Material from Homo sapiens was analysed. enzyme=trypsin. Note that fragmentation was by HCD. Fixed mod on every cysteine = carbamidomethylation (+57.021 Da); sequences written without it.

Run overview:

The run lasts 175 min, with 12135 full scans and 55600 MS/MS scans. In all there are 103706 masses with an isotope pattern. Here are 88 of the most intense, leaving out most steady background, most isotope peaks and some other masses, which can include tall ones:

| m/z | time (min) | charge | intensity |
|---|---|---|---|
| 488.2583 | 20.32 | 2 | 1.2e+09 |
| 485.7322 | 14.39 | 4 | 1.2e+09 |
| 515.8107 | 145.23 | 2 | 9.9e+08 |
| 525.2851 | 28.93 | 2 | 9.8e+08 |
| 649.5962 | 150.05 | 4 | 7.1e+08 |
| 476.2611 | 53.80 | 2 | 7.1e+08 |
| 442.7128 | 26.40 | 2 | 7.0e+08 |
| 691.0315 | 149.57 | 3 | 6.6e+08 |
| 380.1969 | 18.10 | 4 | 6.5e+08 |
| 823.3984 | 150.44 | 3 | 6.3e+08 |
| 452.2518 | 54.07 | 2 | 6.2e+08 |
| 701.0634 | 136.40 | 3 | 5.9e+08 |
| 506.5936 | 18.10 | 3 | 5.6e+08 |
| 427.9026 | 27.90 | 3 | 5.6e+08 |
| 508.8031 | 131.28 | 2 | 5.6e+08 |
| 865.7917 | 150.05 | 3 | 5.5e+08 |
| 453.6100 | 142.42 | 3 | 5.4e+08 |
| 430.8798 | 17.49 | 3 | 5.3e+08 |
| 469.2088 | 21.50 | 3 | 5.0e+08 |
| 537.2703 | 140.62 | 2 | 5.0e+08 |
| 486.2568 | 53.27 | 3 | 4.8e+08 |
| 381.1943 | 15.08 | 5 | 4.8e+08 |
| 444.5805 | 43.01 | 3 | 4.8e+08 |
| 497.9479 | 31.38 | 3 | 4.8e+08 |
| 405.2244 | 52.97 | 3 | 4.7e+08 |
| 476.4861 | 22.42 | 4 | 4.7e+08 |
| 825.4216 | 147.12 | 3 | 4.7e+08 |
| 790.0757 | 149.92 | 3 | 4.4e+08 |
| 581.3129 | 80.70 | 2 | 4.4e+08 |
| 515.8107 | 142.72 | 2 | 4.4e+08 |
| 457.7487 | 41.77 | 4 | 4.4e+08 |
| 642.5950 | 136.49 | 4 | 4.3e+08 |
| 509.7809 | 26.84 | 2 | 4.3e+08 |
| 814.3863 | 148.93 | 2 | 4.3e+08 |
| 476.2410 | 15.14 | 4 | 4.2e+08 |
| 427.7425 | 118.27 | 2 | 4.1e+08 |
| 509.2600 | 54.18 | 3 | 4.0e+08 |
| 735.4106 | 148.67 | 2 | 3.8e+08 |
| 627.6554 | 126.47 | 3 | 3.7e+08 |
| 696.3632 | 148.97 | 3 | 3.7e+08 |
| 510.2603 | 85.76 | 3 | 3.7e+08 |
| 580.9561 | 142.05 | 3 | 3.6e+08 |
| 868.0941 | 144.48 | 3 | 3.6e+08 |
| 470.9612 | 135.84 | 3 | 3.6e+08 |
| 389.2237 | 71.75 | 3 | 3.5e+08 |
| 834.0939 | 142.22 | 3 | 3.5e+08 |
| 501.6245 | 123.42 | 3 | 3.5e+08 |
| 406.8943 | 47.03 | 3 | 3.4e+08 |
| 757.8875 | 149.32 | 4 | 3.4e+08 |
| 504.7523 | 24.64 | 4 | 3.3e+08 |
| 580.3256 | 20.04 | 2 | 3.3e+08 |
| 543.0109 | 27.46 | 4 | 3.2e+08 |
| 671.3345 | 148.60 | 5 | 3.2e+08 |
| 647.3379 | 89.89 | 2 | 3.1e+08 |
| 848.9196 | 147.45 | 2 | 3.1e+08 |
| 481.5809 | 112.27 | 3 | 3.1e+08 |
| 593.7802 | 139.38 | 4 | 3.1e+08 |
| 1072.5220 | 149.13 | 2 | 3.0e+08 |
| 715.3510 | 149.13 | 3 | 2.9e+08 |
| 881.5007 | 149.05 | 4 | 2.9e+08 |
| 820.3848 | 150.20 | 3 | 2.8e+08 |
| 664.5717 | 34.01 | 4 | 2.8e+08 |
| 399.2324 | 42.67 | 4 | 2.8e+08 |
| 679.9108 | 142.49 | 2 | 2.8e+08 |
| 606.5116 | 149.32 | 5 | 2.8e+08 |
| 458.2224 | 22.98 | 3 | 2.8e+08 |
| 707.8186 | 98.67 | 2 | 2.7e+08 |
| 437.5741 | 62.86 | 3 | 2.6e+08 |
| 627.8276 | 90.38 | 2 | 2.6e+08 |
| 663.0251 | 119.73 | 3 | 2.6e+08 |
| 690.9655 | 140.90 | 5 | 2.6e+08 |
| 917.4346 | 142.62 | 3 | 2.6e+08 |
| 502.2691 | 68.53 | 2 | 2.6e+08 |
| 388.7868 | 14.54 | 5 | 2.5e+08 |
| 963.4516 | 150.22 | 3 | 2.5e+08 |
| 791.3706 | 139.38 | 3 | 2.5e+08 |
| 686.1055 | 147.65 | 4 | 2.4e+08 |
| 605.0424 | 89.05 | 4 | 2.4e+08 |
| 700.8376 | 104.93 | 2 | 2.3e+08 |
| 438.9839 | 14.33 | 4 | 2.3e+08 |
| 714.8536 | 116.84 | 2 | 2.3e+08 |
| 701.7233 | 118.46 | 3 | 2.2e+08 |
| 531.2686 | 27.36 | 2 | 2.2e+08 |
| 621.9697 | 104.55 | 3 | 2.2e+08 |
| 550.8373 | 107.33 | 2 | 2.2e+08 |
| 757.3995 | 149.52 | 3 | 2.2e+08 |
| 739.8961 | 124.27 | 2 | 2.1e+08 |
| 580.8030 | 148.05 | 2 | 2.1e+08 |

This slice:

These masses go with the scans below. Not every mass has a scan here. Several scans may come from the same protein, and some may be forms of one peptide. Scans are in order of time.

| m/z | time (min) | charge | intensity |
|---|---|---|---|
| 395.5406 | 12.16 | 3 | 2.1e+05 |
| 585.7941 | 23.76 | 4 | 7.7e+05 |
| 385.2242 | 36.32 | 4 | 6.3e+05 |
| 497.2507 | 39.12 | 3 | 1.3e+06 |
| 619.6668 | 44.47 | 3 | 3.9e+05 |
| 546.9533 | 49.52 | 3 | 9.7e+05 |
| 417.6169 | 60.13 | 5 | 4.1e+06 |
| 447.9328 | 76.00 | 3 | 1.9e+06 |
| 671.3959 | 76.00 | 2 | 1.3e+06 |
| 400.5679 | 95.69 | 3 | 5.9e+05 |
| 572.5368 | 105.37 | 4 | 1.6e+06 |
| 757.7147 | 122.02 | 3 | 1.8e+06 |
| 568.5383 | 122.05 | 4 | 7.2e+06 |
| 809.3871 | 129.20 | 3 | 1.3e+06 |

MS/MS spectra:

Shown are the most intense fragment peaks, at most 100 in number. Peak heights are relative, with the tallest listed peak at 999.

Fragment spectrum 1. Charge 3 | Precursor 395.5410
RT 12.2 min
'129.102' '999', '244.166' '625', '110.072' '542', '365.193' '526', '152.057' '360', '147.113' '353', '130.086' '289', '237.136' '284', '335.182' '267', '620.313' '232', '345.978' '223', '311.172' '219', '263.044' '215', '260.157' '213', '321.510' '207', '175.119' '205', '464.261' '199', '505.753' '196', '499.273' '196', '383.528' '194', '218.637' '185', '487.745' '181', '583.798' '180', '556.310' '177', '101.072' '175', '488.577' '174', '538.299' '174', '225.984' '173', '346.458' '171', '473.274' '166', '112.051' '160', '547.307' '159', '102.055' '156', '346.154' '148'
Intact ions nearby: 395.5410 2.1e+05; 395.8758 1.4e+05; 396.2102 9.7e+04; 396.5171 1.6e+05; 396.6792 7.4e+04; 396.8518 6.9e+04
Explained peaks: y1 +K (147.113), y2 +P (244.166), y4 +TQ (473.274), y5 +M(+15.99) (620.313), b2 +VH (237.136), b3 +Q (365.193), b4 +V (464.261), y1-H2O (129.102), y1-NH3 (130.086), y5-CH4SO (556.310), b5-H2O (547.307), Imm-Q (101.072), Imm-H (110.072)
Peptide: VHQVTM(+15.99)TQPK [99%]
From: CAP-Gly domain-containing linker protein 3 (CLIP3, Q96DZ5)

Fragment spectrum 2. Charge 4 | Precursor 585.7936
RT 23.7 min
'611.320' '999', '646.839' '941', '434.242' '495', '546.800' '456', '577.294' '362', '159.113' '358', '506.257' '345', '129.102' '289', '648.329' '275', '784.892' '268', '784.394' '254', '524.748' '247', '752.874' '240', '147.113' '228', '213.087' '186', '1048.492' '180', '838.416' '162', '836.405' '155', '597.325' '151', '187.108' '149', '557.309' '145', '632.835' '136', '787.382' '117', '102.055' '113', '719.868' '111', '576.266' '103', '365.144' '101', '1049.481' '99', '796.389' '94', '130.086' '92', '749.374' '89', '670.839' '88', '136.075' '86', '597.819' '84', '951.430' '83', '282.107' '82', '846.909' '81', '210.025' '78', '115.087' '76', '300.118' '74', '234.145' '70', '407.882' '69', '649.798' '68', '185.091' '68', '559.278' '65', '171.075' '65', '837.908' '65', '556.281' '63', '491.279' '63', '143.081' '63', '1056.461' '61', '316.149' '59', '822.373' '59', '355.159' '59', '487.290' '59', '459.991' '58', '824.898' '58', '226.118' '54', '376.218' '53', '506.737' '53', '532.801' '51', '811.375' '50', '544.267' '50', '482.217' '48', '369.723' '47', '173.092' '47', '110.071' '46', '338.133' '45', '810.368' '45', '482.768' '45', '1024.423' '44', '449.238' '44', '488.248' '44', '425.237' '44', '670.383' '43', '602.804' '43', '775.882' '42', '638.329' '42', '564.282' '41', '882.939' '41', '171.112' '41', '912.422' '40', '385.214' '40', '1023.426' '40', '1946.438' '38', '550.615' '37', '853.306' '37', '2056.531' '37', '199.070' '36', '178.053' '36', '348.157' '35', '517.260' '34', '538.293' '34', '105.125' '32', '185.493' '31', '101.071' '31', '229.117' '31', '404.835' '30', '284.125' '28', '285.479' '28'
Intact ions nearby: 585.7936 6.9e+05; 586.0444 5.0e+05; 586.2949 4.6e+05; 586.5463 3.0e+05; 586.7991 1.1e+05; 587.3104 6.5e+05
Explained peaks: y1 +K (147.113), y2 +S (234.145), y5 +GSA (449.238), y6 +G (506.257), y7 +A (577.294), y8 +A (648.329), y9 +T (749.374), y10 +S (836.405), y11 +D (951.430), y12 +P (1048.492), y12++ (524.748), b7++ (369.723), b8++ +E (434.242), b9++ +P (482.768), b10++ +Q (546.800), b11++ +E (611.320), b11+++ (407.882), b12++ +A (646.839), b14++ +PD (752.874), b15++ +S (796.389), b16++ +T (846.909), y1-H2O (129.102), y1-NH3 (130.086), y6-H2O (488.248), y7-H2O (559.278), y20-H2O++ (912.422), b8-H2O++ (425.237), b10-NH3++ (538.293), b11-NH3++ (602.804), b12-NH3++ (638.329), b15-H2O++ (787.382), b16-H2O++ (837.908), b16-NH3++ (838.416), int. AA-CO (115.087), int. AA (143.081), int. VA (171.112), int. TA (173.092), int. PD-CO (185.091), int. PD (213.087), int. PQ (226.118), int. PDS-H2O (282.107), int. APD (284.125), int. PDS (300.118), int. EPQ (355.159), Imm-Q (101.071), Imm-E (102.055)
Peptide: RSRVAPAEPQEAPDSTAAGGSASK [99%]
From: Triokinase/FMN cyclase (TKFC, Q3LXA3)

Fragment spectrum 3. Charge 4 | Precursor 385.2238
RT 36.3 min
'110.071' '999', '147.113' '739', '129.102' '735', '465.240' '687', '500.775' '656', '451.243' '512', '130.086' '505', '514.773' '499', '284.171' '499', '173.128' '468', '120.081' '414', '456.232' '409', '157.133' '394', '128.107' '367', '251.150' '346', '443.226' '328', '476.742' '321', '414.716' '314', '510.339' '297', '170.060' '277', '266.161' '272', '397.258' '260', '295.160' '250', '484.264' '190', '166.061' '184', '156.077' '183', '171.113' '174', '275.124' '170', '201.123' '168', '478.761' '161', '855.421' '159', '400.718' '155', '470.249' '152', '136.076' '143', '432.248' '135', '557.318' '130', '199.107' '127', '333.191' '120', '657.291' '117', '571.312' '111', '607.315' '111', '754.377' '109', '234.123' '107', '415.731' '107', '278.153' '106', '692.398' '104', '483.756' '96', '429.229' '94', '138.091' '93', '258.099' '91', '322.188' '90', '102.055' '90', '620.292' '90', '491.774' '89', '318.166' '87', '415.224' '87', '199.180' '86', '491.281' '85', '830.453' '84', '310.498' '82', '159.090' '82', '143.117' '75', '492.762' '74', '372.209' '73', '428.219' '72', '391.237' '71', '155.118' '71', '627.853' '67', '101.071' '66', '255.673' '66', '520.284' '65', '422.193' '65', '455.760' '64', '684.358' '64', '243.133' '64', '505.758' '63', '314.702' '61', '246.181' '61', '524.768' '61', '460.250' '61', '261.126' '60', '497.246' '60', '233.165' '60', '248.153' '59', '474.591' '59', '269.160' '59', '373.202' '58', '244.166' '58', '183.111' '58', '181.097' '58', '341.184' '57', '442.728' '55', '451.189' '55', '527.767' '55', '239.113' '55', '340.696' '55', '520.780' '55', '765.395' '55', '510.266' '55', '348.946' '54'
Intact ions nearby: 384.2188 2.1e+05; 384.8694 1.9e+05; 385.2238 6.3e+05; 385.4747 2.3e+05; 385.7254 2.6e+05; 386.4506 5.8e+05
Explained peaks: y1 +K (147.113), y2 +H (284.171), y3 +I (397.258), y4 +L (510.339), y4++ (255.673), b8++ (414.716), b9++ +T (465.240), b9+++ (310.498), b10++ +V (514.773), b11++ +L (571.312), b12++ +I (627.853), y1-H2O (129.102), y1-NH3 (130.086), y2-H2O (266.161), b7-NH3 (754.377), b9-H2O++ (456.232), a2 (101.071), Imm-H (110.071)
Peptide: AGRRGLCGTVLIHK [90%]
From: Triokinase/FMN cyclase (TKFC, Q3LXA3)

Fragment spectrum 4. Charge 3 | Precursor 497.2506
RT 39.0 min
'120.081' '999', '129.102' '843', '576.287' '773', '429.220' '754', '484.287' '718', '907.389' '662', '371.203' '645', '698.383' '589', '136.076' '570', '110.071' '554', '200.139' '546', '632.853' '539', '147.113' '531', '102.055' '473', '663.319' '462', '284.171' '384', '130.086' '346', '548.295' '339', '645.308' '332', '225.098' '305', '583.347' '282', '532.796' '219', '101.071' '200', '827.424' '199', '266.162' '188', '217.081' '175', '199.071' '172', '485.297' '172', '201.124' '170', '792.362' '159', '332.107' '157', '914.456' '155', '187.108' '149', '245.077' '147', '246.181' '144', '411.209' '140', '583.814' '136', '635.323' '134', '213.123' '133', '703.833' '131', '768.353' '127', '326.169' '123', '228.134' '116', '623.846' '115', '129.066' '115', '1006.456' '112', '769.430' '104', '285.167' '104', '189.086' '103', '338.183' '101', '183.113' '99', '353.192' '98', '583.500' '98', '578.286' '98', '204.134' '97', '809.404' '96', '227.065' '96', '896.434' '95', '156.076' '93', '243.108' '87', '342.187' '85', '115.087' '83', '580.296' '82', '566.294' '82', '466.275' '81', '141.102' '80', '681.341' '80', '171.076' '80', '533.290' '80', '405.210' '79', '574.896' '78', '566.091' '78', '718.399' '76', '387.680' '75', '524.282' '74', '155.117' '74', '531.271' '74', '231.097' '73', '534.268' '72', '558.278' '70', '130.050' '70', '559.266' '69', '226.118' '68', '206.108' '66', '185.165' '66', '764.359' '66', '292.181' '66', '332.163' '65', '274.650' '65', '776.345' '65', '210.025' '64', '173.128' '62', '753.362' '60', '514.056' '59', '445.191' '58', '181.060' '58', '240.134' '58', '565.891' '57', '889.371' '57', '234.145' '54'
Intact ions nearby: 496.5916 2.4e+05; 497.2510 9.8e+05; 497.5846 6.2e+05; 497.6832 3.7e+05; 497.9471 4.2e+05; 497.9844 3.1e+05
Explained peaks: y1 +K (147.113), y2 +H (284.171), y3 +S (371.203), y4 +I (484.287), y5++ +V (292.181), y6 +D (698.383), y7 +E (827.424), y8 +S (914.456), y9++ +F (531.271), b2 +RQ (285.167), b3 +G (342.187), b4 +S (429.220), b5 +F (576.287), b6 +S (663.319), b6++ (332.163), b7 +E (792.362), b8 +D (907.389), b9 +V (1006.456), y1-H2O (129.102), y1-NH3 (130.086), y2-H2O (266.162), y3-H2O (353.192), y4-H2O (466.275), y7-H2O++ (405.210), b4-H2O (411.209), b4-H2O++ (206.108), b5-H2O (558.278), b5-NH3 (559.266), b6-H2O (645.308), b7-H2O++ (387.680), b8-H2O (889.371), b8-H2O++ (445.191), a5 (548.295), a6 (635.323), int. IS-CO (173.128), int. IS-H2O (183.113), int. SE-CO (189.086), int. SE-H2O (199.071), int. IS (201.124), int. SE (217.081), int. SH (225.098), int. ED-H2O (227.065), int. ED (245.077), int. SED (332.107), int. ISH (338.183), Imm-Q (101.071), Imm-E (102.055), Imm-H (110.071), Imm-F (120.081)
Peptide: RQGSFSEDVISHK [99%]
From: Microtubule-actin cross-linking factor 1, isoforms 1/2/3/4/5 (MACF1, Q9UPN3)

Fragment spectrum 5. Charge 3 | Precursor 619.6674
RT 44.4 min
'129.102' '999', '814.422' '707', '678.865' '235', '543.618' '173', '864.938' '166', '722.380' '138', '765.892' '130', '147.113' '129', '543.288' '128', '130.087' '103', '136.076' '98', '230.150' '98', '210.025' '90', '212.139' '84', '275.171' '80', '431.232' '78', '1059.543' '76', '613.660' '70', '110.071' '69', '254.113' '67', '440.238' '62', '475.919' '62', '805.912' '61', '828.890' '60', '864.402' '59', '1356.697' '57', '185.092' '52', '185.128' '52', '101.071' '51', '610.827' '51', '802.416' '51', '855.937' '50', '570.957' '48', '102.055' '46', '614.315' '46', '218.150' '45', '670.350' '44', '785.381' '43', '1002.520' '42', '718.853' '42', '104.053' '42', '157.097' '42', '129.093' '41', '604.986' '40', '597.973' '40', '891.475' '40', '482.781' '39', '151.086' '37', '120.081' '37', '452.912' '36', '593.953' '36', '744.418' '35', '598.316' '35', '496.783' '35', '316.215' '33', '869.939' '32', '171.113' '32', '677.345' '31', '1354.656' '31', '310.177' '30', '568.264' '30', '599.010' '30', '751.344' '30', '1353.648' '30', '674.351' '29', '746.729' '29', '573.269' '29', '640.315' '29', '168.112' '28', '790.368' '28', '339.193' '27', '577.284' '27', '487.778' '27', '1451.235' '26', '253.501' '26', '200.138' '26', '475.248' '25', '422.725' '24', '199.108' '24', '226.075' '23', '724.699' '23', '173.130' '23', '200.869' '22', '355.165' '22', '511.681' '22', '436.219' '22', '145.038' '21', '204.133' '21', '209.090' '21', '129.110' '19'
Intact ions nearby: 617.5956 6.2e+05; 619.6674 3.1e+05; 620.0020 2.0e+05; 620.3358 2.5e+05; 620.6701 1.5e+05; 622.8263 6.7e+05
Explained peaks: y1 +K (147.113), y2 +A (218.150), y3 +G (275.171), y6 +QRD (674.351), y7 +Q (802.416), y9 +SL (1002.520), y10 +G (1059.543), y13 +PSL (1356.697), y13++ (678.865), y14++ +S (722.380), y15++ +S (765.892), y16++ +P (814.422), y17++ +T (864.938), b2 +KT (230.150), b6 (598.316), b17++ (855.937), y1-H2O (129.102), y1-NH3 (130.087), y2-H2O (200.138), y7-NH3 (785.381), y13-NH3++ (670.350), y16-NH3++ (805.912), b2-H2O (212.139), b3-NH3 (310.177), b4-NH3++ (199.108), p-H2O+++ (613.660), int. PS-CO (157.097), int. LG (171.113), int. PS (185.092), Imm-Q (101.071)
Peptide: KTPSSPSLGSLQQRDGAK [99%]
From: CAP-Gly domain-containing linker protein 3 (CLIP3, Q96DZ5)

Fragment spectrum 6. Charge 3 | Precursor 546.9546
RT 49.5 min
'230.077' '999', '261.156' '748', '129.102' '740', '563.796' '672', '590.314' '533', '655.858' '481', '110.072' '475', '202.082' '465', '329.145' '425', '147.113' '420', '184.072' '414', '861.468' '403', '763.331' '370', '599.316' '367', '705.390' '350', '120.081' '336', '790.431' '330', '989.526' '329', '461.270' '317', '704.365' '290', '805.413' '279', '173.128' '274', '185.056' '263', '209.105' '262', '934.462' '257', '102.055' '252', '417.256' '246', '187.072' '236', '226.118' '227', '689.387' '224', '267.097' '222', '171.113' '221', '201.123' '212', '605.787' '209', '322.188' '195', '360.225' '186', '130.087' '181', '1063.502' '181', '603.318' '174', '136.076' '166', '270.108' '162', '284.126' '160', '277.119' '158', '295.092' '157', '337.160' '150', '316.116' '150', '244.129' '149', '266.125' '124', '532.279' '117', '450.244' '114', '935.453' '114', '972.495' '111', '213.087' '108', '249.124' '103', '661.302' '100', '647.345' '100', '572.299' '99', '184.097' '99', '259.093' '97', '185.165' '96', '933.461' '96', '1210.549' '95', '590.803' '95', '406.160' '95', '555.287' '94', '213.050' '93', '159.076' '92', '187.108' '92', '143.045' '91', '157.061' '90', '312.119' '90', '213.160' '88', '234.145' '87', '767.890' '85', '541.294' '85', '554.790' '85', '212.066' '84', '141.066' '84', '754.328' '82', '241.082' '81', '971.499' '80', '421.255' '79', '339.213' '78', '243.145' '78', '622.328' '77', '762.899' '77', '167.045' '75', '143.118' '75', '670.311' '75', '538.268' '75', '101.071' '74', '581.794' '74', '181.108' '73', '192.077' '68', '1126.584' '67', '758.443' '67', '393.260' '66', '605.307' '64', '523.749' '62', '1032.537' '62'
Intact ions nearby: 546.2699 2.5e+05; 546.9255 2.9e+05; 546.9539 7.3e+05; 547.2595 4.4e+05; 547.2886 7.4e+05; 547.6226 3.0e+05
Explained peaks: y1 +K (147.113), y2 +N (261.156), y3 +V (360.225), y4 +T (461.270), y5 +E (590.314), y6 +V (689.387), y7 +T (790.431), y8 +A (861.468), y9 +Q (989.526), y10 +H (1126.584), y10++ (563.796), y11++ +A (599.316), y12++ +L (655.858), y13++ +V (705.390), y14++ +D (762.899), b2 +ND (230.077), b3 +V (329.145), y1-H2O (129.102), y1-NH3 (130.087), y2-H2O (243.145), y2-NH3 (244.129), y5-H2O (572.299), y9-NH3 (972.495), y10-H2O++ (554.790), y10-NH3++ (555.287), y11-NH3++ (590.803), y12-NH3++ (647.345), b2-H2O (212.066), b2-NH3 (213.050), b3-NH3 (312.119), a2 (202.082), int. TV-CO (173.128), int. AH-CO (181.108), int. VL-CO (185.165), int. TV (201.123), int. AH (209.105), int. VL (213.160), int. HQ (266.125), int. LAH (322.188), int. AHQ (337.160), int. VLAH (421.255), int. LAHQ (450.244), Imm-Q (101.071), Imm-E (102.055), Imm-H (110.072)
Peptide: NDVLAHQATVETVNK [99%]
From: Microtubule-actin cross-linking factor 1, isoforms 1/2/3/4/5 (MACF1, Q9UPN3)

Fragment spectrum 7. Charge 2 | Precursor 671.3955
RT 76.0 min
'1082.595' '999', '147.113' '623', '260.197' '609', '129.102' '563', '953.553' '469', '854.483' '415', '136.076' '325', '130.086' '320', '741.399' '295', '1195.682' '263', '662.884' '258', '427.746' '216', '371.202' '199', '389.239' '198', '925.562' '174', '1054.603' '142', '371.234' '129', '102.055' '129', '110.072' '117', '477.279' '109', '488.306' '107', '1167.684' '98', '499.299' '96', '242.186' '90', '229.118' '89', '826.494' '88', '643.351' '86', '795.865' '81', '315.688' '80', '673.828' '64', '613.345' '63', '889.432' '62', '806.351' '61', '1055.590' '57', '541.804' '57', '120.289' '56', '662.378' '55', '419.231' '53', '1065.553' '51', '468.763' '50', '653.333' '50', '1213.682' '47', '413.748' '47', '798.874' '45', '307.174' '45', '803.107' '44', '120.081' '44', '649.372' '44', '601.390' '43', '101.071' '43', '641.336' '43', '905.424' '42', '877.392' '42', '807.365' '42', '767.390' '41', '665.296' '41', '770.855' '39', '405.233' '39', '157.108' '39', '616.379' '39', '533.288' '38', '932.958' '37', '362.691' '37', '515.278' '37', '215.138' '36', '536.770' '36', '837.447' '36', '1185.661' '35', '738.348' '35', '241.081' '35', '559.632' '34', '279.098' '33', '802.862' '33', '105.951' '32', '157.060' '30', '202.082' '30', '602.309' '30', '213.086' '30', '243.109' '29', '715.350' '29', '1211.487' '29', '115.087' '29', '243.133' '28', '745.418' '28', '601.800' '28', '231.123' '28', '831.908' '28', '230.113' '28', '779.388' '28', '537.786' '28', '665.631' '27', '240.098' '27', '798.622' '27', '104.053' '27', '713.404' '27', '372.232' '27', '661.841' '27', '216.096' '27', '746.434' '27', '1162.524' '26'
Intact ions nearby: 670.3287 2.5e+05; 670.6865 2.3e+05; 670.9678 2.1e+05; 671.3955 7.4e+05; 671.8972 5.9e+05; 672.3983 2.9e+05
Explained peaks: y1 +K (147.113), y2 +L (260.197), y3 +E (389.239), y4 +V (488.306), y5 +L (601.390), b4 (499.299), b5 +N (613.345), b5++ (307.174), b6 +Q (741.399), b6++ (371.202), b7 +L (854.483), b7++ (427.746), b8 +V (953.553), b8++ (477.279), b9 +E (1082.595), b9++ (541.804), b10 +L (1195.682), y1-H2O (129.102), y1-NH3 (130.086), y2-H2O (242.186), b6-NH3++ (362.691), b7-NH3++ (419.231), b8-NH3++ (468.763), b9-NH3++ (533.288), a6 (713.404), a7 (826.494), a8 (925.562), a9 (1054.603), a10 (1167.684), p-NH3++ (662.884), int. TL (215.138), int. VE (229.118), int. QN (243.109), int. EL (243.133), Imm-Q (101.071), Imm-E (102.055)
Peptide: RTLQNQLVELK [99%]
From: Microtubule-actin cross-linking factor 1, isoforms 1/2/3/4/5 (MACF1, Q9UPN3)

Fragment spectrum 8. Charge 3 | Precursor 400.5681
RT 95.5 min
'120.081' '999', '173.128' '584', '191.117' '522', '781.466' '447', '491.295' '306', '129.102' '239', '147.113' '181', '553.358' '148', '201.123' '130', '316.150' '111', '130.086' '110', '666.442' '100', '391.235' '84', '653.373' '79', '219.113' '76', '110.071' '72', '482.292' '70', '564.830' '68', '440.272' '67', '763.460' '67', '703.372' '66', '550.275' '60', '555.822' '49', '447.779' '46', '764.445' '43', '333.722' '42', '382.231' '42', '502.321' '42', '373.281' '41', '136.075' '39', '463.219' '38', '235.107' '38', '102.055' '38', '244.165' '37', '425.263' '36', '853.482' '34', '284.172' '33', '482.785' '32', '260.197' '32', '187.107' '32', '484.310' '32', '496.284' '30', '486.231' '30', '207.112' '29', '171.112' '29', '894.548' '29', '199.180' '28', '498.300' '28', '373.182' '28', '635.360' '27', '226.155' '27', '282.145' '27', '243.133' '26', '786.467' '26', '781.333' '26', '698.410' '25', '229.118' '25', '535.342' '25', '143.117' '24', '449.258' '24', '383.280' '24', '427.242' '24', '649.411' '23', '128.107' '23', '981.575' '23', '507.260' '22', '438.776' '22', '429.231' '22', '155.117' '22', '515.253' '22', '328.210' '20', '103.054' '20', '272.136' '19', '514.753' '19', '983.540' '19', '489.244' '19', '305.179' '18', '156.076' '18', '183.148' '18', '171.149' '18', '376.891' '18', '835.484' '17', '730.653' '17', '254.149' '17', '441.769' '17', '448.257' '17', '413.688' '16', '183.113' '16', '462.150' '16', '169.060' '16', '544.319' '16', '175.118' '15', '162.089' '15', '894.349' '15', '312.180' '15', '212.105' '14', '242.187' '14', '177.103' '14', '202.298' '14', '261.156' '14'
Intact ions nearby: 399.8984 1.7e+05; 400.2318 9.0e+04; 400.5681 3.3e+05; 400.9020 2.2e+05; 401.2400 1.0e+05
Explained peaks: y1 +K (147.113), y2 +H (284.172), y3 +R (440.272), y4 +I (553.358), y5 +I (666.442), y5++ (333.722), y6 +D (781.466), y6++ (391.235), y7 +I (894.548), y7++ (447.779), y8 +S (981.575), y8++ (491.295), y9++ +F (564.830), y9+++ (376.891), b2 +AF (219.113), y1-H2O (129.102), y1-NH3 (130.086), y4-H2O (535.342), y5-NH3 (649.411), y6-H2O (763.460), y6-NH3 (764.445), y6-H2O++ (382.231), y7-H2O++ (438.776), y8-H2O++ (482.292), y8-NH3++ (482.785), y9-H2O++ (555.822), a2 (191.117), int. SI-CO (173.128), int. SI-H2O (183.113), int. SI (201.123), int. FS-CO (207.112), int. ID (229.118), int. FS (235.107), int. SID (316.150), int. SIDI (429.231), int. FSID (463.219), int. DIIR (498.300), Imm-H (110.071), Imm-F (120.081)
Peptide: AFSIDIIRHK [99%]
From: Microtubule-actin cross-linking factor 1, isoforms 1/2/3/4/5 (MACF1, Q9UPN3)

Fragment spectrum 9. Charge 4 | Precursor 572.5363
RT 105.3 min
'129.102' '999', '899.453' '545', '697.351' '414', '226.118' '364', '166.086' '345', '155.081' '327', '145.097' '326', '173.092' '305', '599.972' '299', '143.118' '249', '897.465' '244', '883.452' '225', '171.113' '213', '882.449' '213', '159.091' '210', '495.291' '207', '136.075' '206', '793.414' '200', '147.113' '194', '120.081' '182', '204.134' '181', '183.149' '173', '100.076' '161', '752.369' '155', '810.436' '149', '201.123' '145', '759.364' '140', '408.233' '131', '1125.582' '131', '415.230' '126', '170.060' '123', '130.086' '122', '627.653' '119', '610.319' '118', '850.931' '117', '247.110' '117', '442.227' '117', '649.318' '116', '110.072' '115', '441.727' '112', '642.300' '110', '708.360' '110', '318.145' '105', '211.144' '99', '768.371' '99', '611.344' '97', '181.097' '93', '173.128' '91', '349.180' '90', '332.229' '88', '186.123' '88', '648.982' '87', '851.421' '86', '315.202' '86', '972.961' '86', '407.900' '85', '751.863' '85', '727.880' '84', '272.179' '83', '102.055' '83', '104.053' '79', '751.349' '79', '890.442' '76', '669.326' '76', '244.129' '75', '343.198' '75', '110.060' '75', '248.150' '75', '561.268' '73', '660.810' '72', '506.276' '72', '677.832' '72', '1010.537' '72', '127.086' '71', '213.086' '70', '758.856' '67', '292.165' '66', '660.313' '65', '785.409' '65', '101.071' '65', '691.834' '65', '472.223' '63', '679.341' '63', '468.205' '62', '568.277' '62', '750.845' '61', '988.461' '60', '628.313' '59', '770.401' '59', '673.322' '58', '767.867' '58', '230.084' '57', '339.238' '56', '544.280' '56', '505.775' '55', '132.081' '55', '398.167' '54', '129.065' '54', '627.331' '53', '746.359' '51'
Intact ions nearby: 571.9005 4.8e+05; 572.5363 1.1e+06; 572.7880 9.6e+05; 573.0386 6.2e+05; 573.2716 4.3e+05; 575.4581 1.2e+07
Explained peaks: y1 +K (147.113), y2 +G (204.134), y3 +K (332.229), y4 +Y (495.291), y4++ (248.150), y5 +D (610.319), y6 +S (697.351), y6++ (349.180), y7 +L (810.436), y8 +S (897.465), y9++ +I (505.775), y10 +D (1125.582), y14++ (793.414), y15++ +D (850.931), y16++ +P (899.453), y16+++ (599.972), y17++ +M(+15.99) (972.961), y17+++ (648.982), b2 +AT (173.092), b3 +A (244.129), b4 +V (343.198), y1-H2O (129.102), y1-NH3 (130.086), y2-H2O (186.123), y3-NH3 (315.202), y6-H2O (679.341), y16-H2O++ (890.442), b2-H2O (155.081), b3-H2O (226.118), b5-H2O (472.223), a2 (145.097), p-NH3++++ (568.277), int. AV-CO (143.118), int. AV (171.113), int. IS-CO (173.128), int. IS (201.123), int. PD (213.086), int. VM(+15.99) (247.110), int. YK (292.165), int. AVM(+15.99) (318.145), int. PDGQ (398.167), Imm-Q (101.071), Imm-M (104.053), Imm-F (120.081), Imm-Y (136.075), y17+++ isotope (649.318)
Peptide: ATAVM(+15.99)PDGQFKDISLSDYKGK [99%]
From: Peroxiredoxin-1 (PRDX1, Q06830)

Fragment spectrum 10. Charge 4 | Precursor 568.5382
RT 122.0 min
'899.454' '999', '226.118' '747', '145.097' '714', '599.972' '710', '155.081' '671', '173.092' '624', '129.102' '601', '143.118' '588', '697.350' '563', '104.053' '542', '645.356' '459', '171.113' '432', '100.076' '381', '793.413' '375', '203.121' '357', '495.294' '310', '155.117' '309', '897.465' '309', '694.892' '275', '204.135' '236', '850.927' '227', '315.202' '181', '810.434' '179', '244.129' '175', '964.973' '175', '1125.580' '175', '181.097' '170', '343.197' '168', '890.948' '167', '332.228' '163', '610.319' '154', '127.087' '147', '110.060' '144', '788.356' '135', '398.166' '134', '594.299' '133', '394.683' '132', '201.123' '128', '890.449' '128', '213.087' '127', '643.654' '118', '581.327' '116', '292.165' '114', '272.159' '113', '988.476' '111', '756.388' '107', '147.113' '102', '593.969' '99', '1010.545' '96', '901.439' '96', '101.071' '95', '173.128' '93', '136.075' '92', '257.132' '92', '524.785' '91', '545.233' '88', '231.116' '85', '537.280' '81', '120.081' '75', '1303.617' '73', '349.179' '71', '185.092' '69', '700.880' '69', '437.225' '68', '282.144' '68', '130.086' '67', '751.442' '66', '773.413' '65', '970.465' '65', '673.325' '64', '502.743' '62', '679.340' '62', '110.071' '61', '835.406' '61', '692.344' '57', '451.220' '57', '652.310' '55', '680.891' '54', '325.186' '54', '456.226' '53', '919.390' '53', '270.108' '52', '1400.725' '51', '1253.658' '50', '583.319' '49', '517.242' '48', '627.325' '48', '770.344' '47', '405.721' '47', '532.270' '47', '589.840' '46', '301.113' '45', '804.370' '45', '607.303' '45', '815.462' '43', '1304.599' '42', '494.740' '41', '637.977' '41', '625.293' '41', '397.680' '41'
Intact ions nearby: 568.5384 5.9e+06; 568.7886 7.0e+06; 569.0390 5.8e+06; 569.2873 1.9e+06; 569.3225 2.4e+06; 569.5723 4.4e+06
Relative to scan 9, the neutral mass is about 15.99 Da lighter. Recurring here: that scan's y6++, y7, y8, y10, y14++, y15++, y16++ and y16+++. Shifted by that mass, divided by the ion's charge: that scan's y17++ to 964.973, y17+++ to 643.654.
Explained peaks: y1 +K (147.113), y2 +G (204.135), y3 +K (332.228), y4 +Y (495.294), y5 +D (610.319), y6 +S (697.350), y6++ (349.179), y7 +L (810.434), y7++ (405.721), y8 +S (897.465), y9 +I (1010.545), y10 +D (1125.580), y12++ +FK (700.880), y14++ +GQ (793.413), y15++ +D (850.927), y16++ +P (899.454), y16+++ (599.972), y17++ +M (964.973), y17+++ (643.654), b2 +AT (173.092), b3 +A (244.129), b4 +V (343.197), b18++ (970.465), y1-H2O (129.102), y1-NH3 (130.086), y3-NH3 (315.202), y6-H2O (679.340), y13-NH3++ (756.388), y16-H2O++ (890.449), y16-NH3++ (890.948), b2-H2O (155.081), b3-H2O (226.118), b4-H2O (325.186), b5-H2O (456.226), a2 (145.097), int. AV-CO (143.118), int. AV (171.113), int. IS-CO (173.128), int. PD-CO (185.092), int. IS (201.123), int. VM-CO (203.121), int. PD (213.087), int. VM (231.116), int. PDG (270.108), int. TAV (272.159), int. YK (292.165), int. DGQ (301.113), int. PDGQ (398.166), int. PDGQF (545.233), int. PDGQFK (673.325), Imm-Q (101.071), Imm-M (104.053), Imm-F (120.081), Imm-Y (136.075)
Peptide: ATAVMPDGQFKDISLSDYKGK [99%]
From: Peroxiredoxin-1 (PRDX1, Q06830)

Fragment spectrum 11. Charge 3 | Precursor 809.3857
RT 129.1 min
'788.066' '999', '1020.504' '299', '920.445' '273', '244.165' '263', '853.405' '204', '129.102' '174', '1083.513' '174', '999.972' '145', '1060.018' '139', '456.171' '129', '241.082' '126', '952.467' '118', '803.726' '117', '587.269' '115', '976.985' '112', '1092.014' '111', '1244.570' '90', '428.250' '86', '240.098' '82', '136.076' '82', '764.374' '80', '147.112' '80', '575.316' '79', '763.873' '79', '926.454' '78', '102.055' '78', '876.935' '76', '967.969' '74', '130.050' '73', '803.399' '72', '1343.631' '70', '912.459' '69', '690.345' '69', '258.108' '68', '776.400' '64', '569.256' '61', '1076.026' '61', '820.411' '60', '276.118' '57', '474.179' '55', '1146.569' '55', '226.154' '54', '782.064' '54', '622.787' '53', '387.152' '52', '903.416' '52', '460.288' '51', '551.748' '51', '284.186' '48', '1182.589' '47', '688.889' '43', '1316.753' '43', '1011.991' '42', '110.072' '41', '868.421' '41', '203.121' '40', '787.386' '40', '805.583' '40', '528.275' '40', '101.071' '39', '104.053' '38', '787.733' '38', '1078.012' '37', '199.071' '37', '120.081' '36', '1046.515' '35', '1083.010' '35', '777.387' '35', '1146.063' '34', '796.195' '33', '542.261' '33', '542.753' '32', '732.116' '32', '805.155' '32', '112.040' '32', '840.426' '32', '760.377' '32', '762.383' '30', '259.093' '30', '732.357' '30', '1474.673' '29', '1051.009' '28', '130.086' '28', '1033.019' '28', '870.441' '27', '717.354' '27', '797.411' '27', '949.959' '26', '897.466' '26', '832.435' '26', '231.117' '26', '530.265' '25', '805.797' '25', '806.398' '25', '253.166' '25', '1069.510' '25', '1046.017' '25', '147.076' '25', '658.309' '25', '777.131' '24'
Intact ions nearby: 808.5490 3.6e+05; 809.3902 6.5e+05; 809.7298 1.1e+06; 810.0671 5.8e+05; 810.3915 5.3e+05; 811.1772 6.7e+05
Explained peaks: y1 +K (147.112), y4 +ANK (460.288), y5 +D (575.316), y6 +D (690.345), y7 +Y (853.405), y8 +V (952.467), y9 +M (1083.513), y9++ (542.261), y10 +V (1182.589), y14++ (776.400), y15++ +Q (840.426), y16++ +C (920.445), y17++ +I (976.985), y18++ +S (1020.504), b1 +(+42.01)-S (130.050), b2 +E (259.093), b3 +Q (387.152), b4 +S (474.179), b5 +I (587.269), b9++ (551.748), b11 +AA (1244.570), b11++ (622.787), b12 +V (1343.631), b13 +M (1474.673), b14++ +V (787.386), y1-H2O (129.102), y1-NH3 (130.086), y13-NH3++ (732.357), y17-H2O++ (967.969), y18-NH3++ (1011.991), y19-NH3++ (1076.026), b2-H2O (241.082), b4-H2O (456.171), b5-H2O (569.256), b9-H2O++ (542.753), a1 (102.055), int. VM-CO (203.121), int. VM (231.117), int. EQ-H2O (240.098), int. EQ (258.108), Imm-Q (101.071), Imm-M (104.053), Imm-Y (136.076)
Peptide: (+42.01)-SEQSICQARAAVMVYDDANKK [99%]
From: Protein enabled homolog (ENAH, Q8N8S7)

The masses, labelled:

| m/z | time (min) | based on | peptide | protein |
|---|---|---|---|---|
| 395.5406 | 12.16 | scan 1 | VHQVTM(+15.99)TQPK | CLIP3 |
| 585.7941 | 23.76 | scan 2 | RSRVAPAEPQEAPDSTAAGGSASK | TKFC |
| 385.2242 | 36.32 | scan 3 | AGRRGLCGTVLIHK | TKFC |
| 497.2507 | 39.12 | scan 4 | RQGSFSEDVISHK | MACF1 |
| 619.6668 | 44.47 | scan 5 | KTPSSPSLGSLQQRDGAK | CLIP3 |
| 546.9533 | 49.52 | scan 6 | NDVLAHQATVETVNK | MACF1 |
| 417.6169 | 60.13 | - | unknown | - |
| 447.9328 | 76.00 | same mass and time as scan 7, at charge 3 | RTLQNQLVELK | MACF1 |
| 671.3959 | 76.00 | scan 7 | RTLQNQLVELK | MACF1 |
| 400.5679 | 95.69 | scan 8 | AFSIDIIRHK | MACF1 |
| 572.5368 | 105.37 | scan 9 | ATAVM(+15.99)PDGQFKDISLSDYKGK | PRDX1 |
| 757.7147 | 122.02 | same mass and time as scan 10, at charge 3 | ATAVMPDGQFKDISLSDYKGK | PRDX1 |
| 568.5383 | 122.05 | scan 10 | ATAVMPDGQFKDISLSDYKGK | PRDX1 |
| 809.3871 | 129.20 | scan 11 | (+42.01)-SEQSICQARAAVMVYDDANKK | ENAH |

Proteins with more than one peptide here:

- Scans 1 and 5: 2 peptides of CAP-Gly domain-containing linker protein 3 (CLIP3, Q96DZ5). These scans cover residues 398-415 and 501-510 of its 547 residues.
- Scans 2 and 3: 2 peptides of Triokinase/FMN cyclase (TKFC, Q3LXA3). These scans cover residues 149-162 and 349-372 of its 575 residues.
- Scans 4, 6, 7 and 8: 4 peptides of Microtubule-actin cross-linking factor 1, isoforms 1/2/3/4/5 (MACF1, Q9UPN3). These scans cover residues 3924-3936, 4876-4886, 5716-5725 and 6271-6285 of its 7388 residues.